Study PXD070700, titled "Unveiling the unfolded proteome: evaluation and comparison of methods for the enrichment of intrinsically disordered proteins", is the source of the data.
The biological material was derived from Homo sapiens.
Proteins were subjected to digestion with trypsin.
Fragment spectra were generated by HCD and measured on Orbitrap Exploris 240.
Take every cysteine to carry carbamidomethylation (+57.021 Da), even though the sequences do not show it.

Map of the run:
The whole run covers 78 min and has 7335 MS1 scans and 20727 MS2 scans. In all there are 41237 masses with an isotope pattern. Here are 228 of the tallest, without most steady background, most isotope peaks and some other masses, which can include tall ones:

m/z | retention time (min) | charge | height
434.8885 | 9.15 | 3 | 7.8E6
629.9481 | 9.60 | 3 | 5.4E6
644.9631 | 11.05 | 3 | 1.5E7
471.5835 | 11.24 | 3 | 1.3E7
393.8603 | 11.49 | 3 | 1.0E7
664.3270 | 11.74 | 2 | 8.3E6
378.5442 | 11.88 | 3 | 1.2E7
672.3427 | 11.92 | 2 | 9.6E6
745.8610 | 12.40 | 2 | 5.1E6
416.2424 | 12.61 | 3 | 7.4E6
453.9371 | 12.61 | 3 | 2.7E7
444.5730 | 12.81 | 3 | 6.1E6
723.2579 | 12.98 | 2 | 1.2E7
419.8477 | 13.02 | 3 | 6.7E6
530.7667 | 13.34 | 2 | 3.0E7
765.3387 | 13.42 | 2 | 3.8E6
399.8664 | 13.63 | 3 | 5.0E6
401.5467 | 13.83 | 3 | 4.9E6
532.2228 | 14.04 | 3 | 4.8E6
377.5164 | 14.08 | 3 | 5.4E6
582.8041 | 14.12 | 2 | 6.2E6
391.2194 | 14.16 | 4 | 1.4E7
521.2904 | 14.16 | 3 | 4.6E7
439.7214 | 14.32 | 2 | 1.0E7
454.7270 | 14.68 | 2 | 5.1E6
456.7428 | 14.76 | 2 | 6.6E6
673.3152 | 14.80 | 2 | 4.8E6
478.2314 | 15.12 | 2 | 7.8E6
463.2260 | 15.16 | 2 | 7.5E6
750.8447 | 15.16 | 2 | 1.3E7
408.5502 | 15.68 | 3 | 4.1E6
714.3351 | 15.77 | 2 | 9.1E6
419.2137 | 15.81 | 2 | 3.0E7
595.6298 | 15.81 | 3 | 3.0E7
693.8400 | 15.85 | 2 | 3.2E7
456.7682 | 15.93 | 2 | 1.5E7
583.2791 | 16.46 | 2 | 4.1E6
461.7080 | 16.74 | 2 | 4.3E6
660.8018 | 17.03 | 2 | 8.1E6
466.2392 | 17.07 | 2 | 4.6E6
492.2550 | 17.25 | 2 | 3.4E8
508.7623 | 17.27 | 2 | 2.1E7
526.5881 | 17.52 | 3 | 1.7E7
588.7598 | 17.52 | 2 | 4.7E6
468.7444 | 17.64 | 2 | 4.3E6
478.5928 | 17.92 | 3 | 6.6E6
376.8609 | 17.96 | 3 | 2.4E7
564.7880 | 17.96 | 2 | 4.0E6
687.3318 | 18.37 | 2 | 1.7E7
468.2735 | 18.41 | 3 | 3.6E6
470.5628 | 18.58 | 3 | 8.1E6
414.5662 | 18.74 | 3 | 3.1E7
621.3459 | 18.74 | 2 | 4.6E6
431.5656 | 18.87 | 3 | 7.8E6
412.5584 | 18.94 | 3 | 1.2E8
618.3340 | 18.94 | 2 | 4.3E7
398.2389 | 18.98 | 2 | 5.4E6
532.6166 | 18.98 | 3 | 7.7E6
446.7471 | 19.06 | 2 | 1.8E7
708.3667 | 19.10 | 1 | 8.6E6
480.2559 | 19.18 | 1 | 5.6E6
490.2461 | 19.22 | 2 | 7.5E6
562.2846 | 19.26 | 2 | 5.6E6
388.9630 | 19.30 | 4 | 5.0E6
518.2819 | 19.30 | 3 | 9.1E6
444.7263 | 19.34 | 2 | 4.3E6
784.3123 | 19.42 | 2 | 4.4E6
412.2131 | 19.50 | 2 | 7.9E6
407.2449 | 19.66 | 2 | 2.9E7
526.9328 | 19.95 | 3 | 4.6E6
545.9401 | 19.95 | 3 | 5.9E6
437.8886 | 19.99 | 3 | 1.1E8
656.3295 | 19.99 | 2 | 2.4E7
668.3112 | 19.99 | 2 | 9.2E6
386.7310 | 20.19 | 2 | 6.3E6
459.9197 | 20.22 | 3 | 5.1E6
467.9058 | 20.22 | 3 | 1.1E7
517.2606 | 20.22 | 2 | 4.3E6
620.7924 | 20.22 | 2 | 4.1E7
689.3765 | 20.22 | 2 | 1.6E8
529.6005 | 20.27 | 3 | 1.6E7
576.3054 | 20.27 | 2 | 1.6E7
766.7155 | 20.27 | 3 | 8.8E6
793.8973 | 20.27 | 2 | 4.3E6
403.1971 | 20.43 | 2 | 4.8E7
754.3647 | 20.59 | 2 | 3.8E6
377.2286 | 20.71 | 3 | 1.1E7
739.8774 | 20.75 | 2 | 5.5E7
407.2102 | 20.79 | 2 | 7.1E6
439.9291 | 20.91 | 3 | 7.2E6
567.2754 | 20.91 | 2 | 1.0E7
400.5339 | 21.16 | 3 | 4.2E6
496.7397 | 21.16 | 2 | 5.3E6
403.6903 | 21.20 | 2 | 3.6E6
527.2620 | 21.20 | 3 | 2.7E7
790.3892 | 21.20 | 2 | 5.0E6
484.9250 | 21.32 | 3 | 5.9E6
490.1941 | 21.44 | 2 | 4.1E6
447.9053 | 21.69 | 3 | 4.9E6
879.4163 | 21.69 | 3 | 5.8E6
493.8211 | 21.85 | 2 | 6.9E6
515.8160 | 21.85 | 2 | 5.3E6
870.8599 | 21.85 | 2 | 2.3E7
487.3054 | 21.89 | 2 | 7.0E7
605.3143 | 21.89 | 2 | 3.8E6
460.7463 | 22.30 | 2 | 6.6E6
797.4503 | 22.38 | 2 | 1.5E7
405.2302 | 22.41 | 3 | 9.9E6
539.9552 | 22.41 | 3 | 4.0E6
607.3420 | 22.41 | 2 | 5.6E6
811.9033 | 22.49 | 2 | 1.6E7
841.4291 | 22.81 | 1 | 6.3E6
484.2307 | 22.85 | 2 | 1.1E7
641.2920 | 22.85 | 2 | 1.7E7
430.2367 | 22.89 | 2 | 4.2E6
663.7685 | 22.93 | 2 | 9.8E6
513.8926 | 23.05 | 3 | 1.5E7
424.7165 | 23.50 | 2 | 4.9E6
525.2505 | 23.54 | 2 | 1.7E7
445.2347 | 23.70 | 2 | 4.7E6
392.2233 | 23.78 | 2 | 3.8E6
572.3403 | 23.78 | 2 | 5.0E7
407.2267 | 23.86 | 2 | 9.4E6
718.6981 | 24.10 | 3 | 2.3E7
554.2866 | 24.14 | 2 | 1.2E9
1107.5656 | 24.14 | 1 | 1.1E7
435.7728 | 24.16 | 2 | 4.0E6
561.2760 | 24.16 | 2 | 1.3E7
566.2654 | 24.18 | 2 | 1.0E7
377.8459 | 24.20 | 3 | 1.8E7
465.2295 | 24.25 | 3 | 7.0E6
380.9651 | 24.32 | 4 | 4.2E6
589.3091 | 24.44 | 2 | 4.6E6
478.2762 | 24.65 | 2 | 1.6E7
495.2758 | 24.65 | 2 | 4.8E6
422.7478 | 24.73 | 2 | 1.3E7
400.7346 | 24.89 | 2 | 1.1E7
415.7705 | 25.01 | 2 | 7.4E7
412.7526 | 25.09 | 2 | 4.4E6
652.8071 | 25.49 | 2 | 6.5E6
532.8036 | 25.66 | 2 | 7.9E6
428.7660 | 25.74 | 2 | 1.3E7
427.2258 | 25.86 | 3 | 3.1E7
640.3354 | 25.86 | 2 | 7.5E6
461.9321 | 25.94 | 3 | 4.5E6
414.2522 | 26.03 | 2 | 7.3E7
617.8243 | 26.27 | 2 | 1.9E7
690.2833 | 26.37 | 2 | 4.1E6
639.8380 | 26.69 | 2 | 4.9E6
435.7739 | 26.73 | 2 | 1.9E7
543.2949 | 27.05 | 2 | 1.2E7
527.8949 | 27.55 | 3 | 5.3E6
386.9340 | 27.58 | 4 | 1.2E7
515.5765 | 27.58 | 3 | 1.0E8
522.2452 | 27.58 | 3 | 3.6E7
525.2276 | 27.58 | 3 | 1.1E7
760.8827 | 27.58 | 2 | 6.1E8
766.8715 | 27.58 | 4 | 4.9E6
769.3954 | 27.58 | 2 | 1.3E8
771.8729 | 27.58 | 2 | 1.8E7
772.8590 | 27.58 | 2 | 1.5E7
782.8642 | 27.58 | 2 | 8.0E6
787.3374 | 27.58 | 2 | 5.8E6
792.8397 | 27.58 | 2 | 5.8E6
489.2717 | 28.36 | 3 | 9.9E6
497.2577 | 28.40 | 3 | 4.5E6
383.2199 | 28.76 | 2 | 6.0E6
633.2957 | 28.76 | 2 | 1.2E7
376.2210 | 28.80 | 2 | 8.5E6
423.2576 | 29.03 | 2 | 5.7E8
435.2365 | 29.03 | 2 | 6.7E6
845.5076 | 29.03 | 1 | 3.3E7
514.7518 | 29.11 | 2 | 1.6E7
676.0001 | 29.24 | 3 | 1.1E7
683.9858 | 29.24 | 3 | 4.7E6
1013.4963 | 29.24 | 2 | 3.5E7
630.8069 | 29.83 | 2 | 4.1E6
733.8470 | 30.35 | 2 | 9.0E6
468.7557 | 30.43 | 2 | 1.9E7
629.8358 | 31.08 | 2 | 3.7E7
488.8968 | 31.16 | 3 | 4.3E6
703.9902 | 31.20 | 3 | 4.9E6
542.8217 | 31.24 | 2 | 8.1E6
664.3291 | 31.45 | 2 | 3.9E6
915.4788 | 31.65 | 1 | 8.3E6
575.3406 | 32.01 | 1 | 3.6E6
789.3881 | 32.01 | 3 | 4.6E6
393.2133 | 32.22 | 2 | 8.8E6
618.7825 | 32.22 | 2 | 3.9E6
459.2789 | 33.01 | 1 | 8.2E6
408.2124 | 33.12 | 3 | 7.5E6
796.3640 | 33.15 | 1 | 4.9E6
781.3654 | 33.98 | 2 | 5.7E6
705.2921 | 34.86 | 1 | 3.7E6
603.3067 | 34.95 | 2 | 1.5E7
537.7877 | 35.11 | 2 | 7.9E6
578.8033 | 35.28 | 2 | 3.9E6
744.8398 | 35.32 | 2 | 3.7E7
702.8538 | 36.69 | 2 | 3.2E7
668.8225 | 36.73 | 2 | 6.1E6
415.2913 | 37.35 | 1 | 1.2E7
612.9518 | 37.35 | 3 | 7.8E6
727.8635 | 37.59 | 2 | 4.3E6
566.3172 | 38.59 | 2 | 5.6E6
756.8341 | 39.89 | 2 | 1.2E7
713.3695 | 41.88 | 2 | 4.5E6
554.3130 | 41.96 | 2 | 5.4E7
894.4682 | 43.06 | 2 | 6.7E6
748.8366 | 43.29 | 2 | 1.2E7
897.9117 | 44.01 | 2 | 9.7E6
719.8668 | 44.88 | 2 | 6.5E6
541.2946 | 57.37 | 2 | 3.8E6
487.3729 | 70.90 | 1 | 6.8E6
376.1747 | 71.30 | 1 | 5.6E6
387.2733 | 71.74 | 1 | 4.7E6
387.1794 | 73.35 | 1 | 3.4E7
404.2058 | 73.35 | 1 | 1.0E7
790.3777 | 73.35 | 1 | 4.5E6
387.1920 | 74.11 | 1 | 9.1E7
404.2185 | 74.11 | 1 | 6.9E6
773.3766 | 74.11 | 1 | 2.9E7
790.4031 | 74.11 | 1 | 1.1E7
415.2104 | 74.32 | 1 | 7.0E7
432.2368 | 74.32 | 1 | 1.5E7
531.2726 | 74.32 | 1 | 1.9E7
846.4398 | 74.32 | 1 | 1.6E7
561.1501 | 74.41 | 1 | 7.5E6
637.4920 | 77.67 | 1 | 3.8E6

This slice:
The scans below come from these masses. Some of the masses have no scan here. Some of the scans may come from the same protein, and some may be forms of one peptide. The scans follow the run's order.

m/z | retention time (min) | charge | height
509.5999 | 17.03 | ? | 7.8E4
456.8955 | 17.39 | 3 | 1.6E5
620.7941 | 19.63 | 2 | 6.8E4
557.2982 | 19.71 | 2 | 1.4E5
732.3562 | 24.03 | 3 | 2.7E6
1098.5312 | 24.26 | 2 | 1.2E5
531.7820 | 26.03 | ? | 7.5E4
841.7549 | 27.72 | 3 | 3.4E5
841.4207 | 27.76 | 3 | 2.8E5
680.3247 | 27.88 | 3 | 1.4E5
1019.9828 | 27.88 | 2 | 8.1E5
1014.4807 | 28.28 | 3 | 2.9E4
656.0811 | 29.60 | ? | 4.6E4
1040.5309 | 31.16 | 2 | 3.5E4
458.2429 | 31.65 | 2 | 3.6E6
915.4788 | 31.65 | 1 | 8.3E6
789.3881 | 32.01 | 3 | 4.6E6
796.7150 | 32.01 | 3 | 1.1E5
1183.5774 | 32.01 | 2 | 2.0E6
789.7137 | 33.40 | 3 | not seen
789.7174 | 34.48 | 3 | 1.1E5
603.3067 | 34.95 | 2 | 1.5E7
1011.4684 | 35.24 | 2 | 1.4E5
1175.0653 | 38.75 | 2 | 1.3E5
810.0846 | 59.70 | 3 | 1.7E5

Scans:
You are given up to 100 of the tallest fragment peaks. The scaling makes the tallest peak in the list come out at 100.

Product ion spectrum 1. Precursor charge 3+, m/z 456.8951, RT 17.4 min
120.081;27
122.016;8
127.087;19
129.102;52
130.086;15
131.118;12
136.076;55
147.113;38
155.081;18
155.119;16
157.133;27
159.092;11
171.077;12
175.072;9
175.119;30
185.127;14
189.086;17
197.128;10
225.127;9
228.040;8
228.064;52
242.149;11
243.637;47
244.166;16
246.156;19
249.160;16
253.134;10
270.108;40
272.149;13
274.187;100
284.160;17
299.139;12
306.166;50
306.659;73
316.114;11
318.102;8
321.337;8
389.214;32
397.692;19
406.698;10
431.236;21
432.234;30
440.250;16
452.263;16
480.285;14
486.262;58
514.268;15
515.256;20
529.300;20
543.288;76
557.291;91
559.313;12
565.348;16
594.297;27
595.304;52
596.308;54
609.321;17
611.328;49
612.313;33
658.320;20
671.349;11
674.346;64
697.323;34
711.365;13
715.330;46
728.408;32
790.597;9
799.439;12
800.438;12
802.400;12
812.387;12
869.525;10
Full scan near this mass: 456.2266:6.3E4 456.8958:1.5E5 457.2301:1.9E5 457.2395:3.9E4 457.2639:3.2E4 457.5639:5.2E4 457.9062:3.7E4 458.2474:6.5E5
Peak identities:
ion	m/z
y1 +R	175.119
y2 +V	274.187
y3 +D	389.214
y4++ +P	243.637
y5 +G	543.288
y5++	272.149
y6 +D	658.320
y7 +G	715.330
y8 +P	812.387
y8++	406.698
b4	486.262
b5 +A	557.291
b7 +PG	711.365
y7-H2O	697.323
y8-H2O++	397.692
a5	529.300
int PGD	270.108
int EDA	316.114
Matches:
  KIEDAPGDGPDVR: 99%
Source protein: P antigen family member 5 (PAGE5, Q96GU1)

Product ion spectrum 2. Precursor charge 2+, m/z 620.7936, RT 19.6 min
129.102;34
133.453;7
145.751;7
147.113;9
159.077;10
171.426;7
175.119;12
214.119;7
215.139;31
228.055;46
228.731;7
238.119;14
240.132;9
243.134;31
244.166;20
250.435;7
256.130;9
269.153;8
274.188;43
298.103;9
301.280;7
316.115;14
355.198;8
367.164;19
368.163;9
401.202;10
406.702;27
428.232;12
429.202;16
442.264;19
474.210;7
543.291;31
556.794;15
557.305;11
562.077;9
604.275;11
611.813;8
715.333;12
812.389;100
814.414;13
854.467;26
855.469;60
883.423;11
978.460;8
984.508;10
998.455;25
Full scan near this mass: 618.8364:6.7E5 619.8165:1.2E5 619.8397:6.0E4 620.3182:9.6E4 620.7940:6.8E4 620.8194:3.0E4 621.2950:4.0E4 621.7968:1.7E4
Against scan 1, this peptide measures about 128.09 Da lighter. The peaks in common include that scan's y1, y2, y5, y7, y8 and y8++. Moved by the same mass: scan 1's b5 to 429.202 (b4 here).
Peak identities:
ion	m/z
y1 +R	175.119
y2 +V	274.188
y5 +GPD	543.291
y7 +GD	715.333
y8 +P	812.389
y8++	406.702
y9 +A	883.423
y10 +D	998.455
b2 +IE	243.134
b4 +DA	429.202
a2	215.139
a4	401.202
int EDA-H2O	298.103
int EDA	316.115
Matches:
  IEDAPGDGPDVR: 99%
Source protein: P antigen family member 5 (PAGE5, Q96GU1)

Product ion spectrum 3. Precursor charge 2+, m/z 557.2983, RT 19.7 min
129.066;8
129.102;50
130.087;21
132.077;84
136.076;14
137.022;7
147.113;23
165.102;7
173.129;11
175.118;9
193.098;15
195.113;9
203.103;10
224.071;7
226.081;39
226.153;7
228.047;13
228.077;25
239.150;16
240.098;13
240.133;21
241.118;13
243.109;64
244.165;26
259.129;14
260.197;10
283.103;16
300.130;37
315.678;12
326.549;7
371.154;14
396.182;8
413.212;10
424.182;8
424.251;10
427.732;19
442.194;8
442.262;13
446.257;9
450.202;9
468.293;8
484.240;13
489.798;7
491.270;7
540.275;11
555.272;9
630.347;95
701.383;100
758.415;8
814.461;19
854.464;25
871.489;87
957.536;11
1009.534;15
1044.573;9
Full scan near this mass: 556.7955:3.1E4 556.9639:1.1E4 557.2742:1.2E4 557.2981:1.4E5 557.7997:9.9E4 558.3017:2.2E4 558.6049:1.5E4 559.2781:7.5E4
Peak identities:
ion	m/z
y1 +K	147.113
y2 +I	260.197
y4 +GE	446.257
y6 +PS	630.347
y6++	315.678
y7 +A	701.383
y8 +I	814.461
y9 +G	871.489
b2 +NQ	243.109
b3 +G	300.130
b4 +I	413.212
y1-H2O	129.102
y1-NH3	130.087
y9-NH3	854.464
y9-NH3++	427.732
y10-H2O++	491.270
b2-NH3	226.081
b3-NH3	283.103
int PSGE	371.154
int PSGEI	484.240
Matches:
  NQGIAPSGEIK: 99%
Source protein: P antigen family member 5 (PAGE5, Q96GU1)

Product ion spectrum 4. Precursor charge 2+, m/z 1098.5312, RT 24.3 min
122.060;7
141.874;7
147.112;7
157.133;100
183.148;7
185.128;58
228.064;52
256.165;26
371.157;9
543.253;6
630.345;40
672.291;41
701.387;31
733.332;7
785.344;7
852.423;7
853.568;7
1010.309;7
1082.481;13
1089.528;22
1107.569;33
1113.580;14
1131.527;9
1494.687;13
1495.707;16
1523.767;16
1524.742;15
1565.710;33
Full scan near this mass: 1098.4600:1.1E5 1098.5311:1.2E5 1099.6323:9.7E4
Peak identities:
ion	m/z
y1 +K	147.112
y6	630.345
y7 +A	701.387
y11	1113.580
y15	1523.767
b4	543.253
b5 +E	672.291
b9	1082.481
b13	1494.687
b14 +A	1565.710
precursor-NH3++	1089.528
int PSGE	371.157
Matches:
  RQEEEPPTDNQGIAPSGEIK with an M+1 precursor: 90%
Source protein: P antigen family member 5 (PAGE5, Q96GU1)

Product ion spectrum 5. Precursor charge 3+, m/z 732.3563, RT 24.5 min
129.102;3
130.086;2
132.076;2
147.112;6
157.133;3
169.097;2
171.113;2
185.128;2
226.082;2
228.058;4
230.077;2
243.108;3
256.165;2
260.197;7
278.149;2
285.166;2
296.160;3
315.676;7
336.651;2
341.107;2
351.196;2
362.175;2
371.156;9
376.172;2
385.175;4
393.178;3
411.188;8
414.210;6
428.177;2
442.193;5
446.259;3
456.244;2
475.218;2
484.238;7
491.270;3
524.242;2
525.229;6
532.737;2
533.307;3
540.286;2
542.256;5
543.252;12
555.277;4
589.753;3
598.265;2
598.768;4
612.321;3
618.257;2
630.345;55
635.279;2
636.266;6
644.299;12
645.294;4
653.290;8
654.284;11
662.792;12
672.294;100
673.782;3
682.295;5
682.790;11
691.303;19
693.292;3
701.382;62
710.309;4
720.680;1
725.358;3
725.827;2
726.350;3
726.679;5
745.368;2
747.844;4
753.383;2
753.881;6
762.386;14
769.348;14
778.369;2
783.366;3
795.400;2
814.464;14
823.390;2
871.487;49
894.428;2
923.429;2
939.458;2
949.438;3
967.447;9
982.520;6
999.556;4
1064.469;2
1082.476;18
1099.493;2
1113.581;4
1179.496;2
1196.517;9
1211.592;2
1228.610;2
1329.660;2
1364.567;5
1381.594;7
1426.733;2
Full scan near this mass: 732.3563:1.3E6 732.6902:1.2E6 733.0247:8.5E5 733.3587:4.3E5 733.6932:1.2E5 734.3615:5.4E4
Relative to scan 3, the neutral mass is about 1081.47 Da heavier. The peaks in common include that scan's y1, y2, y4, y6, y6++, y7, y8 and y9. Shifted by that mass: that scan's b3 to 1381.594 (b12 here).
Peak identities:
ion	m/z
y1 +K	147.112
y2 +I	260.197
y4 +GE	446.259
y6 +PS	630.345
y6++	315.676
y7 +A	701.382
y7++	351.196
y8 +I	814.464
y9 +G	871.487
y10 +Q	999.556
y11 +N	1113.581
y12 +D	1228.610
y13 +T	1329.660
y14 +P	1426.733
y15++ +P	762.386
b2 +RQ	285.166
b3 +E	414.210
b4 +E	543.252
b5 +E	672.294
b5++	336.651
b6 +P	769.348
b6++	385.175
b8 +PT	967.447
b9 +D	1082.476
b10 +N	1196.517
b10++	598.768
b11++ +Q	662.792
b12 +G	1381.594
b12++	691.303
b13++ +I	747.844
b14++ +A	783.366
y1-H2O	129.102
y1-NH3	130.086
y10-NH3	982.520
y10-H2O++	491.270
y12-NH3	1211.592
y15-H2O++	753.383
y15-NH3++	753.881
b5-H2O	654.284
b6-H2O++	376.172
b8-H2O	949.438
b8-H2O++	475.218
b9-H2O	1064.469
b9-H2O++	532.737
b10-NH3	1179.496
b10-H2O++	589.753
b12-NH3	1364.567
b12-H2O++	682.295
b12-NH3++	682.790
a5	644.299
a8	939.458
precursor-H2O+++	726.350
precursor-NH3+++	726.679
int IA-CO	157.133
int AP	169.097
int GI	171.113
int IA	185.128
int DN	230.077
int NQ	243.108
int PPT-H2O	278.149
int PPT	296.160
int PSGE	371.156
int PPTD	411.188
int PTDN	428.177
int PSGEI	484.238
int PPTDN	525.229
int PPTDNQ	653.290
Matches:
  RQEEEPPTDNQGIAPSGEIK: 99%
Source protein: P antigen family member 5 (PAGE5, Q96GU1)

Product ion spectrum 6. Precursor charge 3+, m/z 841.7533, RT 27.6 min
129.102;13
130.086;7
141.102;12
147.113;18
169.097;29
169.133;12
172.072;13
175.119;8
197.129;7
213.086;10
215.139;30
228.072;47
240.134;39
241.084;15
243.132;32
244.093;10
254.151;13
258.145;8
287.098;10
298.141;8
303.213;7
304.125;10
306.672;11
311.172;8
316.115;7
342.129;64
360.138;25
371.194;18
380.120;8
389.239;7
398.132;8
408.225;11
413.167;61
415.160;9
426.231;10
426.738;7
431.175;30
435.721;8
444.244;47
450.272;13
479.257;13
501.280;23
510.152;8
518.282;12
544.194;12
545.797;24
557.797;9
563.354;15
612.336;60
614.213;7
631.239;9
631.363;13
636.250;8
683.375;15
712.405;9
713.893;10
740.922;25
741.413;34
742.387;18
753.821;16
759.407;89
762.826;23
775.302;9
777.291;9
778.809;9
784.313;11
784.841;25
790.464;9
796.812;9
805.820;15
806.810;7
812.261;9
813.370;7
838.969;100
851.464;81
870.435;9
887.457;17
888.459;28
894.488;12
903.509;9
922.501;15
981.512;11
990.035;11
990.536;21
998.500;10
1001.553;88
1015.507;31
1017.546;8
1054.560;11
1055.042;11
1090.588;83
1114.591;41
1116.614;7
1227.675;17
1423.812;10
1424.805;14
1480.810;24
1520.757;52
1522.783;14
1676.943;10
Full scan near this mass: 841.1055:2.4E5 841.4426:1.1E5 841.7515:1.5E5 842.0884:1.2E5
Peak identities:
ion	m/z
y1 +R	175.119
y2 +K	303.213
y6	759.407
y7 +Q	887.457
y8 +Q	1015.507
y9 +V	1114.591
y9++	557.797
y10 +I	1227.675
y12 +PV	1423.812
y12++	712.405
y13 +G	1480.810
y13++	740.922
y15 +PV	1676.943
y15++	838.969
y18++ +SSQ	990.035
y19++ +E	1054.560
b2 +GN	172.072
b3 +D	287.098
b4 +Q	415.160
b5 +E	544.194
b6 +S	631.239
y6-NH3	742.387
y6-H2O++	371.194
y7-NH3	870.435
y7-NH3++	435.721
y8-NH3	998.500
y16-NH3++	894.488
y18-NH3++	981.512
b4-NH3	398.132
b6-NH3	614.213
int PVG	254.151
int TEE-H2O	342.129
int TEE	360.138
int PVGPV	450.272
int PVGPVI	563.354
y7 isotope	888.459
y18++ isotope	990.536
y12 isotope	1424.805
Matches:
  GNDQESSQPVGPVIVQQPTEEKR with an M+1 precursor: 90%
Source protein: P antigen family member 5 (PAGE5, Q96GU1)

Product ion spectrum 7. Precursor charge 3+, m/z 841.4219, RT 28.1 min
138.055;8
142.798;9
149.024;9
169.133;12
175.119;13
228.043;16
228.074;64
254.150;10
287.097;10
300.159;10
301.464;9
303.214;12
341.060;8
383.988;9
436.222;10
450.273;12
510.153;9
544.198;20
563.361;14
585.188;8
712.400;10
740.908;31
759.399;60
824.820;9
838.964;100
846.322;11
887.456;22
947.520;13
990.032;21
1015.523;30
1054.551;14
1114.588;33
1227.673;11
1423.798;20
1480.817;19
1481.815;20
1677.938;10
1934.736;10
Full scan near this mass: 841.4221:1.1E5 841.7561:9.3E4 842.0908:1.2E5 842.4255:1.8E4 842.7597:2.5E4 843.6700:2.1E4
Peak identities:
ion	m/z
y1 +R	175.119
y2 +K	303.214
y6	759.399
y7 +Q	887.456
y8 +Q	1015.523
y9 +V	1114.588
y10 +I	1227.673
y12 +PV	1423.798
y12++	712.400
y13 +G	1480.817
y13++	740.908
y15++ +PV	838.964
y18++ +SSQ	990.032
y19++ +E	1054.551
b3 +GND	287.097
b5 +QE	544.198
b8 +SSQ	846.322
int PVG	254.150
int PVGPV	450.273
y13 isotope	1481.815
Matches:
  GNDQESSQPVGPVIVQQPTEEKR: 99%
Source protein: P antigen family member 5 (PAGE5, Q96GU1)

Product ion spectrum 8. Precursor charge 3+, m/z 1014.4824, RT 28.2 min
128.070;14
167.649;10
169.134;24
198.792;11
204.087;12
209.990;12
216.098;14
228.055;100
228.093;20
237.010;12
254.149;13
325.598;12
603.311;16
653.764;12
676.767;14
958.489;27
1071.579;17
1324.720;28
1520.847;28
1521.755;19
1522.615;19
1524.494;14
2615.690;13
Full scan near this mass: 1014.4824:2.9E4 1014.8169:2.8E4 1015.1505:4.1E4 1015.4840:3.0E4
Peak identities:
ion	m/z
y5	603.311
y8 +VQQ	958.489
y9 +I	1071.579
y12 +GPV	1324.720
y14 +PV	1520.847
b2 +SQ	216.098
b12++	653.764
int PVG	254.149
Matches:
  SQSSERGN[+0.9840]DQESSQPVGPVIVQQPTEEK: 40%
  SQSSERGNDQ[+0.9840]ESSQPVGPVIVQQPTEEK: 10%
Source protein: P antigen family member 5 (PAGE5, Q96GU1), if the peptide is right

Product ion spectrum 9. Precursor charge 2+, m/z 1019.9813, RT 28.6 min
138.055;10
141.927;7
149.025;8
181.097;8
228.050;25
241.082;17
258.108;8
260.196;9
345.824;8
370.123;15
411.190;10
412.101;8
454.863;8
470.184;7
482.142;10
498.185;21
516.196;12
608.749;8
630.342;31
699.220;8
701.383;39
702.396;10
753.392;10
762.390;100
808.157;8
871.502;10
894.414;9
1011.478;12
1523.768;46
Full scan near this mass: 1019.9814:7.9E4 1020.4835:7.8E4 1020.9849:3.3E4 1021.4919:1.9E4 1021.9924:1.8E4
Against scan 5, this peptide measures about 156.10 Da lighter. Recurring here: scan 5's y2, y6, y7 and y15++. Moved by the same mass: that scan's b3 to 258.108 (b2 here), b5 to 516.196 (b4 here).
Peak identities:
ion	m/z
y2 +IK	260.196
y6	630.342
y7 +A	701.383
y15	1523.768
y15++	762.390
b2 +QE	258.108
b4 +EE	516.196
y15-H2O++	753.392
b2-NH3	241.082
b3-NH3	370.123
b4-H2O	498.185
precursor-NH3++	1011.478
int PPTD	411.190
Matches:
  QEEEPPTDNQGIAPSGEIK: 90%
Source protein: P antigen family member 5 (PAGE5, Q96GU1)

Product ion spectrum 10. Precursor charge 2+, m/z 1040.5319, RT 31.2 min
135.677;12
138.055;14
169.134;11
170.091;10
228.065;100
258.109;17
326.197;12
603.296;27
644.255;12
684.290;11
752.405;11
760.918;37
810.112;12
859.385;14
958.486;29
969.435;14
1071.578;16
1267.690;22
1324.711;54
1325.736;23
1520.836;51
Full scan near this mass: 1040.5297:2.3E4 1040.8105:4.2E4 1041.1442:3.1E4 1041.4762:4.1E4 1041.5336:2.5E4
Peak identities:
ion	m/z
y5	603.296
y8 +VQQ	958.486
y9 +I	1071.578
y11 +PV	1267.690
y12 +G	1324.711
y14 +PV	1520.836
y14++	760.918
b2 +QE	258.109
y14-NH3++	752.405
Matches:
  QESSQPVGPVIVQQPTEEK: 90%
Source protein: P antigen family member 5 (PAGE5, Q96GU1)

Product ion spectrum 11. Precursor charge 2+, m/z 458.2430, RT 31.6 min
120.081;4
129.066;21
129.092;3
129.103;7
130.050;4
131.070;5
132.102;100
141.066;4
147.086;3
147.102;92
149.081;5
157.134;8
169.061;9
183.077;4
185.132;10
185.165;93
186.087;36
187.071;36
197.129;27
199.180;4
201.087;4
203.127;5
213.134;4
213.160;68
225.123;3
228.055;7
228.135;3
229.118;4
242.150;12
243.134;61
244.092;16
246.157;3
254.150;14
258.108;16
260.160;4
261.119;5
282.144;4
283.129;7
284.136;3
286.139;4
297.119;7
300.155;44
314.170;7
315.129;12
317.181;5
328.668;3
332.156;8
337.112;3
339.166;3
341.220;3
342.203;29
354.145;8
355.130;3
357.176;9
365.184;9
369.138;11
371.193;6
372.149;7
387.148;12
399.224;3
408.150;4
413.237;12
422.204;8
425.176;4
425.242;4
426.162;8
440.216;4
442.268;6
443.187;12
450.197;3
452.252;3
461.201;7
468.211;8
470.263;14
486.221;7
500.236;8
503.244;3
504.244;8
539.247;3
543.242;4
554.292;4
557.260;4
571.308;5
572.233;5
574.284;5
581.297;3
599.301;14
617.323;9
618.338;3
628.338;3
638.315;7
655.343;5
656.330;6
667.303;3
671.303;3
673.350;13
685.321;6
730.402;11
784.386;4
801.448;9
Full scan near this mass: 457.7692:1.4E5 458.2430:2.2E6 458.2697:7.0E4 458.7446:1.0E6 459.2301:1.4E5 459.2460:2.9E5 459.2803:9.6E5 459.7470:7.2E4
Peak identities:
ion	m/z
y1 +L	132.102
y2 +Q	260.160
y3 +G	317.181
y5 +GE	503.244
y6 +A	574.284
b2 +VL	213.160
b3 +E	342.203
b4 +A	413.237
b5 +G	470.263
b6 +E	599.301
b7 +G	656.330
b8 +Q	784.386
y2-H2O	242.150
y2-NH3	243.134
y3-NH3	300.155
y5-NH3	486.221
y6-NH3	557.260
y7-H2O	685.321
b5-H2O	452.252
b6-H2O	581.297
b7-H2O	638.315
a2	185.165
a5	442.268
a6	571.308
int AG	129.066
int GE-H2O	169.061
int EA-H2O	183.077
int GQ	186.087
int GE	187.071
int EA	201.087
int GEG	244.092
int EAG	258.108
int EGQ-H2O	297.119
int LEA	314.170
int EGQ	315.129
int LEAG	371.193
int GEGQ	372.149
int EAGE	387.148
Matches:
  VLEAGEGQL: 99%
Source protein: P antigen family member 5 (PAGE5, Q96GU1)

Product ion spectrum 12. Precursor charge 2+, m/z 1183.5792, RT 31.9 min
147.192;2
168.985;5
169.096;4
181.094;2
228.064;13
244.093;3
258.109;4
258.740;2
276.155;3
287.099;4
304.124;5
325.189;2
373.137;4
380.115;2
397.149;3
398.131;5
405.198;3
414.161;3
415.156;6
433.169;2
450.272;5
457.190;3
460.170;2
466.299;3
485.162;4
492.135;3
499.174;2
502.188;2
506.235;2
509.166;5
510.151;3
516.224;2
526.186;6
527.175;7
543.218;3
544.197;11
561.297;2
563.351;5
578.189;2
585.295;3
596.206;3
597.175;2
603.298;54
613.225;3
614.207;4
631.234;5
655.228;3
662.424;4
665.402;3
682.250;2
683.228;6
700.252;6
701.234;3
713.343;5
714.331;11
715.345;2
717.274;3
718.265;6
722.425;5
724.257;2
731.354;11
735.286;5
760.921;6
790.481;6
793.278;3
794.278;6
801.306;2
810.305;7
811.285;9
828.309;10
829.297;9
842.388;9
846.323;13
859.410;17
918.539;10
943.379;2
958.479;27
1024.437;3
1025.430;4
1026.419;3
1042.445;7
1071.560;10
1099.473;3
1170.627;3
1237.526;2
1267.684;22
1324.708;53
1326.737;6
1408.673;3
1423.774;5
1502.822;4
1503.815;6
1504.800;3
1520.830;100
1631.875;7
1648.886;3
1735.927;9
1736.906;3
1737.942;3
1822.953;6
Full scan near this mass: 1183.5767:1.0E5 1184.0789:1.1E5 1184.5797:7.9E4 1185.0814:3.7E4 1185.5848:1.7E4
Compared with scan 7, this peptide measures about 156.10 Da lighter. Shared peaks include that scan's b3, b5 and b8. Shifted by that mass: that scan's y6 to 603.298 (y5 here), y7 to 731.354 (y6 here), y8 to 859.410 (y7 here), y9 to 958.479 (y8 here), y10 to 1071.560 (y9 here).
Peak identities:
ion	m/z
y2 +EK	276.155
y3 +E	405.198
y5 +PT	603.298
y6 +Q	731.354
y7 +Q	859.410
y8 +V	958.479
y9 +I	1071.560
y10 +V	1170.627
y11 +P	1267.684
y12 +G	1324.708
y13 +V	1423.774
y14 +P	1520.830
y14++	760.921
y15 +Q	1648.886
y16 +S	1735.927
y17 +S	1822.953
b3 +GND	287.099
b4 +Q	415.156
b5 +E	544.197
b6 +S	631.234
b7 +S	718.265
b8 +Q	846.323
b9 +P	943.379
b10 +V	1042.445
b11 +G	1099.473
b14 +PVI	1408.673
y5-H2O	585.295
y6-H2O	713.343
y6-NH3	714.331
y7-NH3	842.388
y14-H2O	1502.822
y14-NH3	1503.815
y15-NH3	1631.875
b4-H2O	397.149
b4-NH3	398.131
b5-H2O	526.186
b5-NH3	527.175
b6-H2O	613.225
b6-NH3	614.207
b7-H2O	700.252
b7-NH3	701.234
b8-H2O	828.309
b8-NH3	829.297
b10-H2O	1024.437
b10-NH3	1025.430
int DQ	244.093
int QE	258.109
int QPV	325.189
int DQE	373.137
int PVGPV	450.272
int PTEE	457.190
int DQES	460.170
int PVGPVI	563.351
int PVIVQQ	665.402
Matches:
  GNDQESSQPVGPVIVQQPTEEK: 99%
Source protein: P antigen family member 5 (PAGE5, Q96GU1)

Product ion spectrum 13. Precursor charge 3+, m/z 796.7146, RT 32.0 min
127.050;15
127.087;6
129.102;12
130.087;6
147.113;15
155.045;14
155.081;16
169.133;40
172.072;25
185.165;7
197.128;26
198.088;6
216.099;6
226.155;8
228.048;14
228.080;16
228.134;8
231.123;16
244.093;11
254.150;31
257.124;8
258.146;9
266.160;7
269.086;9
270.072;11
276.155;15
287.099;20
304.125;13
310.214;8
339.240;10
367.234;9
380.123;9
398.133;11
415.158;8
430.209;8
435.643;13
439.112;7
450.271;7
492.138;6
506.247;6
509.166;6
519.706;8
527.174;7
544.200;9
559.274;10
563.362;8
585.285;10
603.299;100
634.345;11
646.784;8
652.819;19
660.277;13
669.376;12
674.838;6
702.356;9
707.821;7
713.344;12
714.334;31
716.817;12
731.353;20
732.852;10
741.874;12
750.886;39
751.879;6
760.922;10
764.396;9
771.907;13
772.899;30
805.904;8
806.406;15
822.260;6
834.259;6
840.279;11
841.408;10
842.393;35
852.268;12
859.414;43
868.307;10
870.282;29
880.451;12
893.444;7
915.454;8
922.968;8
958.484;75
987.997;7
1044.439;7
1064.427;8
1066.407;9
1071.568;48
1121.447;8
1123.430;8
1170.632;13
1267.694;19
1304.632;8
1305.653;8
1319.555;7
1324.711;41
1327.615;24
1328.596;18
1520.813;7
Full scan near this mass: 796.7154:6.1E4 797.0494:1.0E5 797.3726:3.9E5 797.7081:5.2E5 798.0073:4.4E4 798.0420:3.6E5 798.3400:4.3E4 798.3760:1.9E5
Peak identities: no assignments
Matches: unassigned

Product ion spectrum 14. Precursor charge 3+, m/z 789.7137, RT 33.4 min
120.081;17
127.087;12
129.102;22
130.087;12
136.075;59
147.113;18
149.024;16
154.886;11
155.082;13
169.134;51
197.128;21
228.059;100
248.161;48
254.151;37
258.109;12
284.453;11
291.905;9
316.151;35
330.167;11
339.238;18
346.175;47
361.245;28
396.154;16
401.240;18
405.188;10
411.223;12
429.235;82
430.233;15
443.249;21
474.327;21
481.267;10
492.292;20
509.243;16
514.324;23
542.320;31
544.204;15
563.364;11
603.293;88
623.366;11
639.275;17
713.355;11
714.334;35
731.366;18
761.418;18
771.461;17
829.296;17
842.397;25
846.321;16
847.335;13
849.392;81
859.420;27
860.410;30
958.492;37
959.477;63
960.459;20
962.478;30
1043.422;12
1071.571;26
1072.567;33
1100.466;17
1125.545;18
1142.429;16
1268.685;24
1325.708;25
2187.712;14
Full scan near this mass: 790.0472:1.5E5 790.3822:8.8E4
Against scan 12, the neutral mass is about 0.98 Da heavier. The peaks in common include that scan's b5, b8 and y6. Shifted by that mass, divided by the ion's charge: that scan's y8 to 959.477, y11 to 1268.685, y12 to 1325.708, y14++ to 761.418.
Peak identities:
ion	m/z
y1 +K	147.113
y6	731.366
y7 +Q[+0.9840]	860.410
y8 +V	959.477
y9 +I	1072.567
y11 +PV	1268.685
y12 +G	1325.708
y14++ +PV	761.418
b5	544.204
b8 +SSQ	846.321
y1-H2O	129.102
y1-NH3	130.087
y6-H2O	713.355
y6-NH3	714.334
y7-H2O	842.397
b8-NH3	829.296
int PVG	254.151
int PVGPVI	563.364
Matches:
  GNDQESSQPVGPVIVQ[+0.9840]QPTEEK: 80%
Source protein: P antigen family member 5 (PAGE5, Q96GU1), if the peptide is right

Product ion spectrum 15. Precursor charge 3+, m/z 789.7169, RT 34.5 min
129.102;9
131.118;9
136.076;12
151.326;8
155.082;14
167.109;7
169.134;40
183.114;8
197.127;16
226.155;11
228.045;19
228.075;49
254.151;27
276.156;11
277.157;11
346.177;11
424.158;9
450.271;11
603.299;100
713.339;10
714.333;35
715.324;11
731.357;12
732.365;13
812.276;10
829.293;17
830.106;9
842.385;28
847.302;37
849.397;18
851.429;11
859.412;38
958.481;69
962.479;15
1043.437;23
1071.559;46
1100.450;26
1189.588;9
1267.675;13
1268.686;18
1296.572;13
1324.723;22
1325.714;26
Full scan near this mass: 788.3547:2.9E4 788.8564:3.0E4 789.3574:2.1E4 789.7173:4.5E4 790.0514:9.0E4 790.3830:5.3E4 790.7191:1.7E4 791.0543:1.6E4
Against scan 12, the neutral mass is about 0.99 Da heavier. Shared peaks include that scan's y2, y5, y6, y7, y8, y9, y11 and y12. Moved by the same mass: that scan's b8 to 847.302, b10 to 1043.437, b11 to 1100.450.
Peak identities:
ion	m/z
y2 +EK	276.156
y5 +PTE	603.299
y6 +Q	731.357
y7 +Q	859.412
y8 +V	958.481
y9 +I	1071.559
y11 +PV	1267.675
y12 +G	1324.723
y20+++	732.365
b8	847.302
b10 +PV	1043.437
b11 +G	1100.450
b13 +PV	1296.572
y1-H2O	129.102
y6-H2O	713.339
y6-NH3	714.333
y7-NH3	842.385
b8-H2O	829.293
int GP	155.082
int PV-CO	169.134
int PV	197.127
int PVG	254.151
int PVGPV	450.271
y11 isotope	1268.686
Matches:
  GN[+0.9840]DQESSQPVGPVIVQQPTEEK: 70%
  GNDQESSQ[+0.9840]PVGPVIVQQPTEEK: 5%
  GNDQ[+0.9840]ESSQPVGPVIVQQPTEEK: 5%
The fragments leave the site open.
Source protein: P antigen family member 5 (PAGE5, Q96GU1)

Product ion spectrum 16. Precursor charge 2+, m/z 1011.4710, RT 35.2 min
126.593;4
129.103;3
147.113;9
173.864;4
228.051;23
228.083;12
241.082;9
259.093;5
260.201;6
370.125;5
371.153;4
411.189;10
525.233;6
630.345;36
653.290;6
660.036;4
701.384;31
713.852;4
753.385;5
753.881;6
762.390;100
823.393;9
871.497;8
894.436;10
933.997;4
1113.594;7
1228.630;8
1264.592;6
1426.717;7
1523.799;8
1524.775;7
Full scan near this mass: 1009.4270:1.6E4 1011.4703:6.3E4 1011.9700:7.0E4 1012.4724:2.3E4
Compared with scan 9, this peptide measures about 17.02 Da lighter. The peaks in common include scan 9's y2, y6, y7 and y15++. Shifted by that mass: scan 9's b2 to 241.082.
Peak identities:
ion	m/z
y1 +K	147.113
y2 +I	260.201
y6	630.345
y7 +A	701.384
y9 +GI	871.497
y11 +NQ	1113.594
y12 +D	1228.630
y14 +PT	1426.717
y15++ +P	762.390
b2 +[-17.0265]-QE	241.082
b3 +E	370.125
y1-H2O	129.103
y15-H2O++	753.385
y15-NH3++	753.881
int EE	259.093
int PPTD	411.189
int PPTDN	525.233
int PPTDNQ	653.290
Matches:
  [-17.0265]-QEEEPPTDNQGIAPSGEIK: 99%
Source protein: P antigen family member 5 (PAGE5, Q96GU1)

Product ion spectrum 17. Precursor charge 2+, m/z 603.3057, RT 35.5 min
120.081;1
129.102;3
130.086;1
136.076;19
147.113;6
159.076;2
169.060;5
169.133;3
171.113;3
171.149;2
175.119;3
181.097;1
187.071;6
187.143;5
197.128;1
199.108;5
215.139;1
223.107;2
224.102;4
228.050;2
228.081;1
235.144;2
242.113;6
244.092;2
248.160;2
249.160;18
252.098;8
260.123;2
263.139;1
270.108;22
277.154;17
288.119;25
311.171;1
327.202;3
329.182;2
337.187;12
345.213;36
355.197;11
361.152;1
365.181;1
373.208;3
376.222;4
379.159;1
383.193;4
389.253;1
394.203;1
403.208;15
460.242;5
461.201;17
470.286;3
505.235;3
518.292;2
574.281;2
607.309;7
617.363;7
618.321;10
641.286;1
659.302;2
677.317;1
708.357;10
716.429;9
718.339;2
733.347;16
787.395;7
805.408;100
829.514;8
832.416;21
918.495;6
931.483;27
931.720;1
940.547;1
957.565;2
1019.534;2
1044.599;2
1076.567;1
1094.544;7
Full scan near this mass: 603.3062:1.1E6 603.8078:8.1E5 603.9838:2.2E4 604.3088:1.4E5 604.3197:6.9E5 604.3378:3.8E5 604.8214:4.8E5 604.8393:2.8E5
Peak identities:
ion	m/z
y1 +K	147.113
y2 +T	248.160
y3 +P	345.213
y4 +D	460.242
y5 +F	607.309
y6 +T	708.357
y7 +P	805.408
y7++	403.208
y8 +L	918.495
y9 +T	1019.534
y10 +G	1076.567
b2 +EG	187.071
b3 +T	288.119
y1-H2O	129.102
y1-NH3	130.086
y3-H2O	327.202
y7-H2O	787.395
y7-H2O++	394.203
b2-H2O	169.060
b3-H2O	270.108
b4-H2O	383.193
a2	159.076
a3	260.123
int PT-CO	171.113
int PT-H2O	181.097
int TL-CO	187.143
int TL-H2O	197.128
int PT	199.108
int TL	215.139
int PTFD	461.201
int PTFDPT	659.302
immonium F	120.081
Matches:
  EGTLPTFDPTK: 99%
Source protein: P antigen family member 5 (PAGE5, Q96GU1)

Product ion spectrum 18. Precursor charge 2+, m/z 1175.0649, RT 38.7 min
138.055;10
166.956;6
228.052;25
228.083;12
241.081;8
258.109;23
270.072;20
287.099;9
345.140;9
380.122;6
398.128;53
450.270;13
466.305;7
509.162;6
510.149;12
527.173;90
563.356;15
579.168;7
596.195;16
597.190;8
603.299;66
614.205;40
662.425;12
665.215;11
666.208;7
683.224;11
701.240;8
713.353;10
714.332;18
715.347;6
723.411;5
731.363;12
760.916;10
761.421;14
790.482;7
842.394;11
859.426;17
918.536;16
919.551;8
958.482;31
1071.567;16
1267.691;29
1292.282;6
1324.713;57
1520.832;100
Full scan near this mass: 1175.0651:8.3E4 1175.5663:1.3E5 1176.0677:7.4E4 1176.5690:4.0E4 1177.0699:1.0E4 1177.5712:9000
Peak identities:
ion	m/z
y5	603.299
y6 +Q	731.363
y8 +VQ	958.482
y9 +I	1071.567
y11 +PV	1267.691
y12 +G	1324.713
y14 +PV	1520.832
y14++	760.916
b3 +GN[-17.0265]D	270.072
b4 +Q	398.128
b5 +E	527.173
b6 +S	614.205
b7 +S	701.240
y6-H2O	713.353
y6-NH3	714.332
y7-NH3	842.394
b4-H2O	380.122
b5-H2O	509.162
b5-NH3	510.149
b6-H2O	596.195
b7-H2O	683.224
int QE	258.109
int QES	345.140
int PVGPV	450.270
int PVGPVI	563.356
y14++ isotope	761.421
Matches:
  GN[-17.0265]DQESSQPVGPVIVQQPTEEK: 40%
  GNDQ[-17.0265]ESSQPVGPVIVQQPTEEK: 35%
The fragments leave the site open.
Source protein: P antigen family member 5 (PAGE5, Q96GU1), if the peptide is right

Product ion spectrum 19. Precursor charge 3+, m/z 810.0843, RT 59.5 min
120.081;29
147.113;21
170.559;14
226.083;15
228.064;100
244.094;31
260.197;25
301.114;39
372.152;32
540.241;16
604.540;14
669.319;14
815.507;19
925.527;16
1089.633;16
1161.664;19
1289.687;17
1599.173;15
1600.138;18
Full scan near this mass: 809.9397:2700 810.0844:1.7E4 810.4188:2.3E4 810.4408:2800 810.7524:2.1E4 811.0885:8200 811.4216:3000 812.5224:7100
Peak identities:
ion	m/z
y1 +K	147.113
y2 +L	260.197
y9	1089.633
b2 +NE	244.094
b3 +G	301.114
b4 +A	372.152
b6 +PA	540.241
y8-NH3	925.527
b2-H2O	226.083
immonium F	120.081
Matches:
  NEGAPAVQGTDVEAFQQELALLK: 90%
Source protein: P antigen family member 5 (PAGE5, Q96GU1)

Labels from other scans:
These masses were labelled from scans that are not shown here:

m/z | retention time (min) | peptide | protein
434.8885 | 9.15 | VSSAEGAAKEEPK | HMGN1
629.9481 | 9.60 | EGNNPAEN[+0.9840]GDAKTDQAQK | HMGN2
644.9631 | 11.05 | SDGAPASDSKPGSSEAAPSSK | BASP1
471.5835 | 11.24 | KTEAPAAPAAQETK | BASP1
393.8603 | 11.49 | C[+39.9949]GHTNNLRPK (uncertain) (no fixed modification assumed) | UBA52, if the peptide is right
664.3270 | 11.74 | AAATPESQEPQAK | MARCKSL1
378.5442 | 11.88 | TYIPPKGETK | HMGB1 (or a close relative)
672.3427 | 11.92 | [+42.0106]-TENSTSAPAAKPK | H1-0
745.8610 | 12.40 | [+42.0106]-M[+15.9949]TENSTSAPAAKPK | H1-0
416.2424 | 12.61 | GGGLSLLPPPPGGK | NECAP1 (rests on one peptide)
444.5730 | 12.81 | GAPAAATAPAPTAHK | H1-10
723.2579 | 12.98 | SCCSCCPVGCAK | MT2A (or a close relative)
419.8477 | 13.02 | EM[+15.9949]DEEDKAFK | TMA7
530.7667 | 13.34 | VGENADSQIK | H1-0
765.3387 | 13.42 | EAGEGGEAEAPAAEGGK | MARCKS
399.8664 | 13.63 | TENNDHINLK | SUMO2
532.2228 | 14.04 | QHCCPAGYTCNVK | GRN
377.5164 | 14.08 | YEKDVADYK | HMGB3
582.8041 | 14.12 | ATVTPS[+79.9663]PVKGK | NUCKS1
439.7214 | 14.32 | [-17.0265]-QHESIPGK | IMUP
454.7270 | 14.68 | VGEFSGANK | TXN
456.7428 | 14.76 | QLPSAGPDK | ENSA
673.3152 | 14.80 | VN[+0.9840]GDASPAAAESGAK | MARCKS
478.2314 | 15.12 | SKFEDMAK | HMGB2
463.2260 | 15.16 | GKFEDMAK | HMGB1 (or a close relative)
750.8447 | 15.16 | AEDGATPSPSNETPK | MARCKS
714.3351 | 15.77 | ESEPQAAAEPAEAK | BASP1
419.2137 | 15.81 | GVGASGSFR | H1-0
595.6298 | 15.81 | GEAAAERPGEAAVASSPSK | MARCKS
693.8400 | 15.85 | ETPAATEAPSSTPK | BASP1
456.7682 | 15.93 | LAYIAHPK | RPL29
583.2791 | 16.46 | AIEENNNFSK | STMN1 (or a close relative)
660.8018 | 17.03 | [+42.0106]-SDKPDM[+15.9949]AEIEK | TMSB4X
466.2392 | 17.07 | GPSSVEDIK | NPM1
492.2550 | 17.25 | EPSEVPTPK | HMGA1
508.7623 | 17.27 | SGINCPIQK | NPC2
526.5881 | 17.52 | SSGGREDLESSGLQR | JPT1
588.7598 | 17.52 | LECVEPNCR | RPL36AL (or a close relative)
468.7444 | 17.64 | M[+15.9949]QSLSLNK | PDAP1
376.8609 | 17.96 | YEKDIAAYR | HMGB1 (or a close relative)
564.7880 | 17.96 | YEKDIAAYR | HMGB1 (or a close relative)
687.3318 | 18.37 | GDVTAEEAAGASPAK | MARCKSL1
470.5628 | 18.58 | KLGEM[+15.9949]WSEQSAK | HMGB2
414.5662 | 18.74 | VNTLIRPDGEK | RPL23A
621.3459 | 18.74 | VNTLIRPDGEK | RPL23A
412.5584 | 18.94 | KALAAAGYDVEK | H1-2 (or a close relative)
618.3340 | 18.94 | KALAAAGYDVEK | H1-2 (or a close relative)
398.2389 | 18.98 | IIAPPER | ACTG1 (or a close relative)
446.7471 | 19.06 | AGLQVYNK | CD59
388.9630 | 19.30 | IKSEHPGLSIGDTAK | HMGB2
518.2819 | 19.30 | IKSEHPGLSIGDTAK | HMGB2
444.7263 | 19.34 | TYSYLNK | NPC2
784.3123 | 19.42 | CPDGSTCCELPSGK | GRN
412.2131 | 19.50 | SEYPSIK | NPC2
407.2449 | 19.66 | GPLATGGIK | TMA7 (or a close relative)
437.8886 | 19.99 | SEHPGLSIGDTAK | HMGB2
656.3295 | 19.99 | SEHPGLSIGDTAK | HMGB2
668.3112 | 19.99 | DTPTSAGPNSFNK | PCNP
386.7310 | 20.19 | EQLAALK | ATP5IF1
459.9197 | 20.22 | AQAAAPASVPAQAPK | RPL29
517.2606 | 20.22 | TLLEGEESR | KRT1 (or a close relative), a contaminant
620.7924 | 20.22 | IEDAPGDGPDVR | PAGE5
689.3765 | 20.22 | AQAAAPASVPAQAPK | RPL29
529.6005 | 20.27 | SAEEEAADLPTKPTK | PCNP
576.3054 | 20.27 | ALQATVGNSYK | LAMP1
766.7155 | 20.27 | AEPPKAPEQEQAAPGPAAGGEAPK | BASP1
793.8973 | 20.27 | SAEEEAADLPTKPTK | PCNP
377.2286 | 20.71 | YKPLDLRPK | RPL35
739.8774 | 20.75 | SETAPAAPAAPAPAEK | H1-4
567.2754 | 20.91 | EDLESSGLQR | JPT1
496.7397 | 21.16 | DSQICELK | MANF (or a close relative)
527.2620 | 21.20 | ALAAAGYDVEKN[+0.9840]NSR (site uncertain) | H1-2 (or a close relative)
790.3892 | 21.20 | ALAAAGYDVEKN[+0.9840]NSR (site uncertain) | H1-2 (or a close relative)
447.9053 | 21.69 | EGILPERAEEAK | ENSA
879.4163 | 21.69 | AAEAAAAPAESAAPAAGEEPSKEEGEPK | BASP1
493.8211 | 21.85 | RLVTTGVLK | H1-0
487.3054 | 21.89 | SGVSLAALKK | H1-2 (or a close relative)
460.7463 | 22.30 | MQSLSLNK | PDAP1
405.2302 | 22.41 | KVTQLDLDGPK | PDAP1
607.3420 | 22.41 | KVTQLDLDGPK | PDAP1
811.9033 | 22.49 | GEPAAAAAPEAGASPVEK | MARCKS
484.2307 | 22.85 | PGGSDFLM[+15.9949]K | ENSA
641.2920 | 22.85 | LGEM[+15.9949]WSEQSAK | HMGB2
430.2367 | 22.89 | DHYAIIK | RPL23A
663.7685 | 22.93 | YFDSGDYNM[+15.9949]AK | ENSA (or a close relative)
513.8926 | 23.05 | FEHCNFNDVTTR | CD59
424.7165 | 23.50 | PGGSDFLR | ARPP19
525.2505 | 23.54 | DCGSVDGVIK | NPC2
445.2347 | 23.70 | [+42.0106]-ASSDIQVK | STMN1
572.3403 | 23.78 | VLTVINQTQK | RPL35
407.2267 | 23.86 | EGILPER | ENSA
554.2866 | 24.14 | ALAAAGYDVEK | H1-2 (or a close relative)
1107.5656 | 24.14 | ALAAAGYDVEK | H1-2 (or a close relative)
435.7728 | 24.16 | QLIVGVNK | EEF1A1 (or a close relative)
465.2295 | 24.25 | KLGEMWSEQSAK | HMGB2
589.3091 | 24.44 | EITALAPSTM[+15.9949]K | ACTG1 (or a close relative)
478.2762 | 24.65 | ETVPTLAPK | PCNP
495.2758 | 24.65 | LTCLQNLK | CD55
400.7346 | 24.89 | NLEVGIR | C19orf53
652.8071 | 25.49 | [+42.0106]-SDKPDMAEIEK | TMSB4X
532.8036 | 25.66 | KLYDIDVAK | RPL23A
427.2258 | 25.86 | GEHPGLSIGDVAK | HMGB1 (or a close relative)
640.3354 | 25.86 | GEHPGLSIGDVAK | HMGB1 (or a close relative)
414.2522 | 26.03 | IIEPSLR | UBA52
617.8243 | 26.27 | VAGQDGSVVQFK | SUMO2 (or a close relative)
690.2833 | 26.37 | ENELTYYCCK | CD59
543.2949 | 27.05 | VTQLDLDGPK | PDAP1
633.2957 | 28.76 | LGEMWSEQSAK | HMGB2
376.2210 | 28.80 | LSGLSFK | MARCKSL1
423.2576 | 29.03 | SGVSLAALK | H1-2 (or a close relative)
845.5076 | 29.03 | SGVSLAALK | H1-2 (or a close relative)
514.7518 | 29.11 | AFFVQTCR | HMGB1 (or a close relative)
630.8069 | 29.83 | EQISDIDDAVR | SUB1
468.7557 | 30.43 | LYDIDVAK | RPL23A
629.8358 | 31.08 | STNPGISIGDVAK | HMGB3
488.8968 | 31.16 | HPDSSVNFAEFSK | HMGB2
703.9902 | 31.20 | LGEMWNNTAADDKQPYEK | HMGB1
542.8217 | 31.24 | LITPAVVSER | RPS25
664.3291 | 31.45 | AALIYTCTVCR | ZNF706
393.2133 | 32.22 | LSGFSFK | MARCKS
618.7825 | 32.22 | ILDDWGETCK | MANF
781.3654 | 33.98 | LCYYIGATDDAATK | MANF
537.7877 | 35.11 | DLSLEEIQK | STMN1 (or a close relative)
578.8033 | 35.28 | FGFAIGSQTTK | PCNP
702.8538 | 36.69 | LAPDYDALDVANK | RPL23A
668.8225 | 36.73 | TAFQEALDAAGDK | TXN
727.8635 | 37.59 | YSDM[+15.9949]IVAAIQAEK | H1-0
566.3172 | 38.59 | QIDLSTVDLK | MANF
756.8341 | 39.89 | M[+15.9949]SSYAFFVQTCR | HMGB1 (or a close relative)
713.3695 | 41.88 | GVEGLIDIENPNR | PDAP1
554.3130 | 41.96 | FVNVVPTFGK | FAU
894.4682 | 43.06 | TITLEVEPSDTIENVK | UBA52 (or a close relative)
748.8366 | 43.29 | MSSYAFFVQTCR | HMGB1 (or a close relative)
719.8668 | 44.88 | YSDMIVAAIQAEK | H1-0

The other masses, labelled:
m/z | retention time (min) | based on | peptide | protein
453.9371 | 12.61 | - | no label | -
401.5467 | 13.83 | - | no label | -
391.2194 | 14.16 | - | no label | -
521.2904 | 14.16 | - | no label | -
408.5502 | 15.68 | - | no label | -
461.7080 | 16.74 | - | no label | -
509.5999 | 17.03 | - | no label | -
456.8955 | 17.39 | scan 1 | KIEDAPGDGPDVR | PAGE5
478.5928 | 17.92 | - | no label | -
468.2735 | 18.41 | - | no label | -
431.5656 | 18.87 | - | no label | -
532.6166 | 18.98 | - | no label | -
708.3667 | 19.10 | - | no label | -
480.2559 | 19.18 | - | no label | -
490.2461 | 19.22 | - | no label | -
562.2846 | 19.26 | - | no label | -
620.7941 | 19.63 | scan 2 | IEDAPGDGPDVR | PAGE5
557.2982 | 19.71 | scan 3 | NQGIAPSGEIK | PAGE5
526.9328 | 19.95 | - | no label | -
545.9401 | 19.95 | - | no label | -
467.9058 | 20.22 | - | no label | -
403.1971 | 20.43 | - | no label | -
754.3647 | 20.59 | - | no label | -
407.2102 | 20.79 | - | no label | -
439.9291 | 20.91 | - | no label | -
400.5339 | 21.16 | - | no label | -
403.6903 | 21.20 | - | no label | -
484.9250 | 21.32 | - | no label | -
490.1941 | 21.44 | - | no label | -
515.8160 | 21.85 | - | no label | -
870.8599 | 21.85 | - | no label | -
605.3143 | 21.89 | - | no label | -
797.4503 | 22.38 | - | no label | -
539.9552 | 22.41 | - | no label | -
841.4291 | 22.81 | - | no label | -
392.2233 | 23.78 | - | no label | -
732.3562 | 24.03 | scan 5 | RQEEEPPTDNQGIAPSGEIK | PAGE5
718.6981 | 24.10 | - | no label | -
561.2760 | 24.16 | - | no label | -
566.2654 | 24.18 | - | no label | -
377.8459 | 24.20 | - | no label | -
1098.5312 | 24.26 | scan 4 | RQEEEPPTDNQGIAPSGEIK with an M+1 precursor | PAGE5
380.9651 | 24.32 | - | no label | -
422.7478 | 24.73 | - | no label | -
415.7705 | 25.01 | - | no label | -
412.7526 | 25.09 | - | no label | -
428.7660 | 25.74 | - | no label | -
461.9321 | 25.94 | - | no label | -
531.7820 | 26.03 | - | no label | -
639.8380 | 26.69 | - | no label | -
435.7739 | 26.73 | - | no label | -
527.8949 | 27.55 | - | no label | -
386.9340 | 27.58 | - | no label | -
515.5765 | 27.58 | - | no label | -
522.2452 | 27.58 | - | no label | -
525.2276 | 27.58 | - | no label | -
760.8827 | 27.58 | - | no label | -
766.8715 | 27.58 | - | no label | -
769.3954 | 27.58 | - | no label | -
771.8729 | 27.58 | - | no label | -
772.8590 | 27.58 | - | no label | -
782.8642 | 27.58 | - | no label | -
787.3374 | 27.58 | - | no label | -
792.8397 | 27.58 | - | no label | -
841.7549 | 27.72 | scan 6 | GNDQESSQPVGPVIVQQPTEEKR with an M+1 precursor | PAGE5
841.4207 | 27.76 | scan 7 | GNDQESSQPVGPVIVQQPTEEKR | PAGE5
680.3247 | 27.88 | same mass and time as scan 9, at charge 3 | QEEEPPTDNQGIAPSGEIK | PAGE5
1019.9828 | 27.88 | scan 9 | QEEEPPTDNQGIAPSGEIK | PAGE5
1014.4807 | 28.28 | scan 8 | SQSSERGN[+0.9840]DQESSQPVGPVIVQQPTEEK (only a guess) | PAGE5, if the peptide is right
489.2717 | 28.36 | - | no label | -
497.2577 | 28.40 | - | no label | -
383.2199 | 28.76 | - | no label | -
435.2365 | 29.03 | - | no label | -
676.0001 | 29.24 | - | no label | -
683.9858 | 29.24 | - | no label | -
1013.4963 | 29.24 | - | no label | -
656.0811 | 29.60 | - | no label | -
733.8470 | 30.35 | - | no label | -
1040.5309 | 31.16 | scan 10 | QESSQPVGPVIVQQPTEEK | PAGE5
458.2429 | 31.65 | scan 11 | VLEAGEGQL | PAGE5
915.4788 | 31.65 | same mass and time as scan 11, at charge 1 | VLEAGEGQL | PAGE5
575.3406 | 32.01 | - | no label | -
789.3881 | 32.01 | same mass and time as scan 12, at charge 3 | GNDQESSQPVGPVIVQQPTEEK | PAGE5
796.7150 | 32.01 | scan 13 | no label | -
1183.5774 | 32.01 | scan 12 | GNDQESSQPVGPVIVQQPTEEK | PAGE5
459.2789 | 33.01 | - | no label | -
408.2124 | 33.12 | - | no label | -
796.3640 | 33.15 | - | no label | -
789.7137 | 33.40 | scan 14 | GNDQESSQPVGPVIVQ[+0.9840]QPTEEK (uncertain) | PAGE5, if the peptide is right
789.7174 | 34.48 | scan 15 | GN[+0.9840]DQESSQPVGPVIVQQPTEEK (site uncertain) | PAGE5
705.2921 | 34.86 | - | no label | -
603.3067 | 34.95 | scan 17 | EGTLPTFDPTK | PAGE5
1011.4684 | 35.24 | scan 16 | [-17.0265]-QEEEPPTDNQGIAPSGEIK | PAGE5
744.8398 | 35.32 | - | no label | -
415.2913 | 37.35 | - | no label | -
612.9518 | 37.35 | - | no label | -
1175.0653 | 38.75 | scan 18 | GN[-17.0265]DQESSQPVGPVIVQQPTEEK (only a guess) | PAGE5, if the peptide is right
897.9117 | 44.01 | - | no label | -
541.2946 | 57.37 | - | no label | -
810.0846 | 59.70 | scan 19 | NEGAPAVQGTDVEAFQQELALLK | PAGE5
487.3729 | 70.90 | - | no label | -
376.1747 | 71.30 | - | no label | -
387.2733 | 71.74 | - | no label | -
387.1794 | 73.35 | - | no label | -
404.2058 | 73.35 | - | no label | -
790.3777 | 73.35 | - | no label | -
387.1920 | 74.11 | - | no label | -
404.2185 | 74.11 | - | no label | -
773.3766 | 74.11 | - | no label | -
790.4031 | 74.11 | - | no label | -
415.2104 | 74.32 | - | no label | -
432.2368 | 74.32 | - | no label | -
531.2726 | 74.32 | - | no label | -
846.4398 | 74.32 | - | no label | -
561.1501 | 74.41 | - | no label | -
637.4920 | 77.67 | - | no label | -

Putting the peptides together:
- Scans 1, 2, 3, 4, 5, 6, 7, 9, 10, 11, 12, 15, 16, 17 and 19: 11 peptides of P antigen family member 5 (PAGE5, Q96GU1). These scans cover residues 34-130 of its 130 residues. Scans 8, 14 and 18 may belong here too.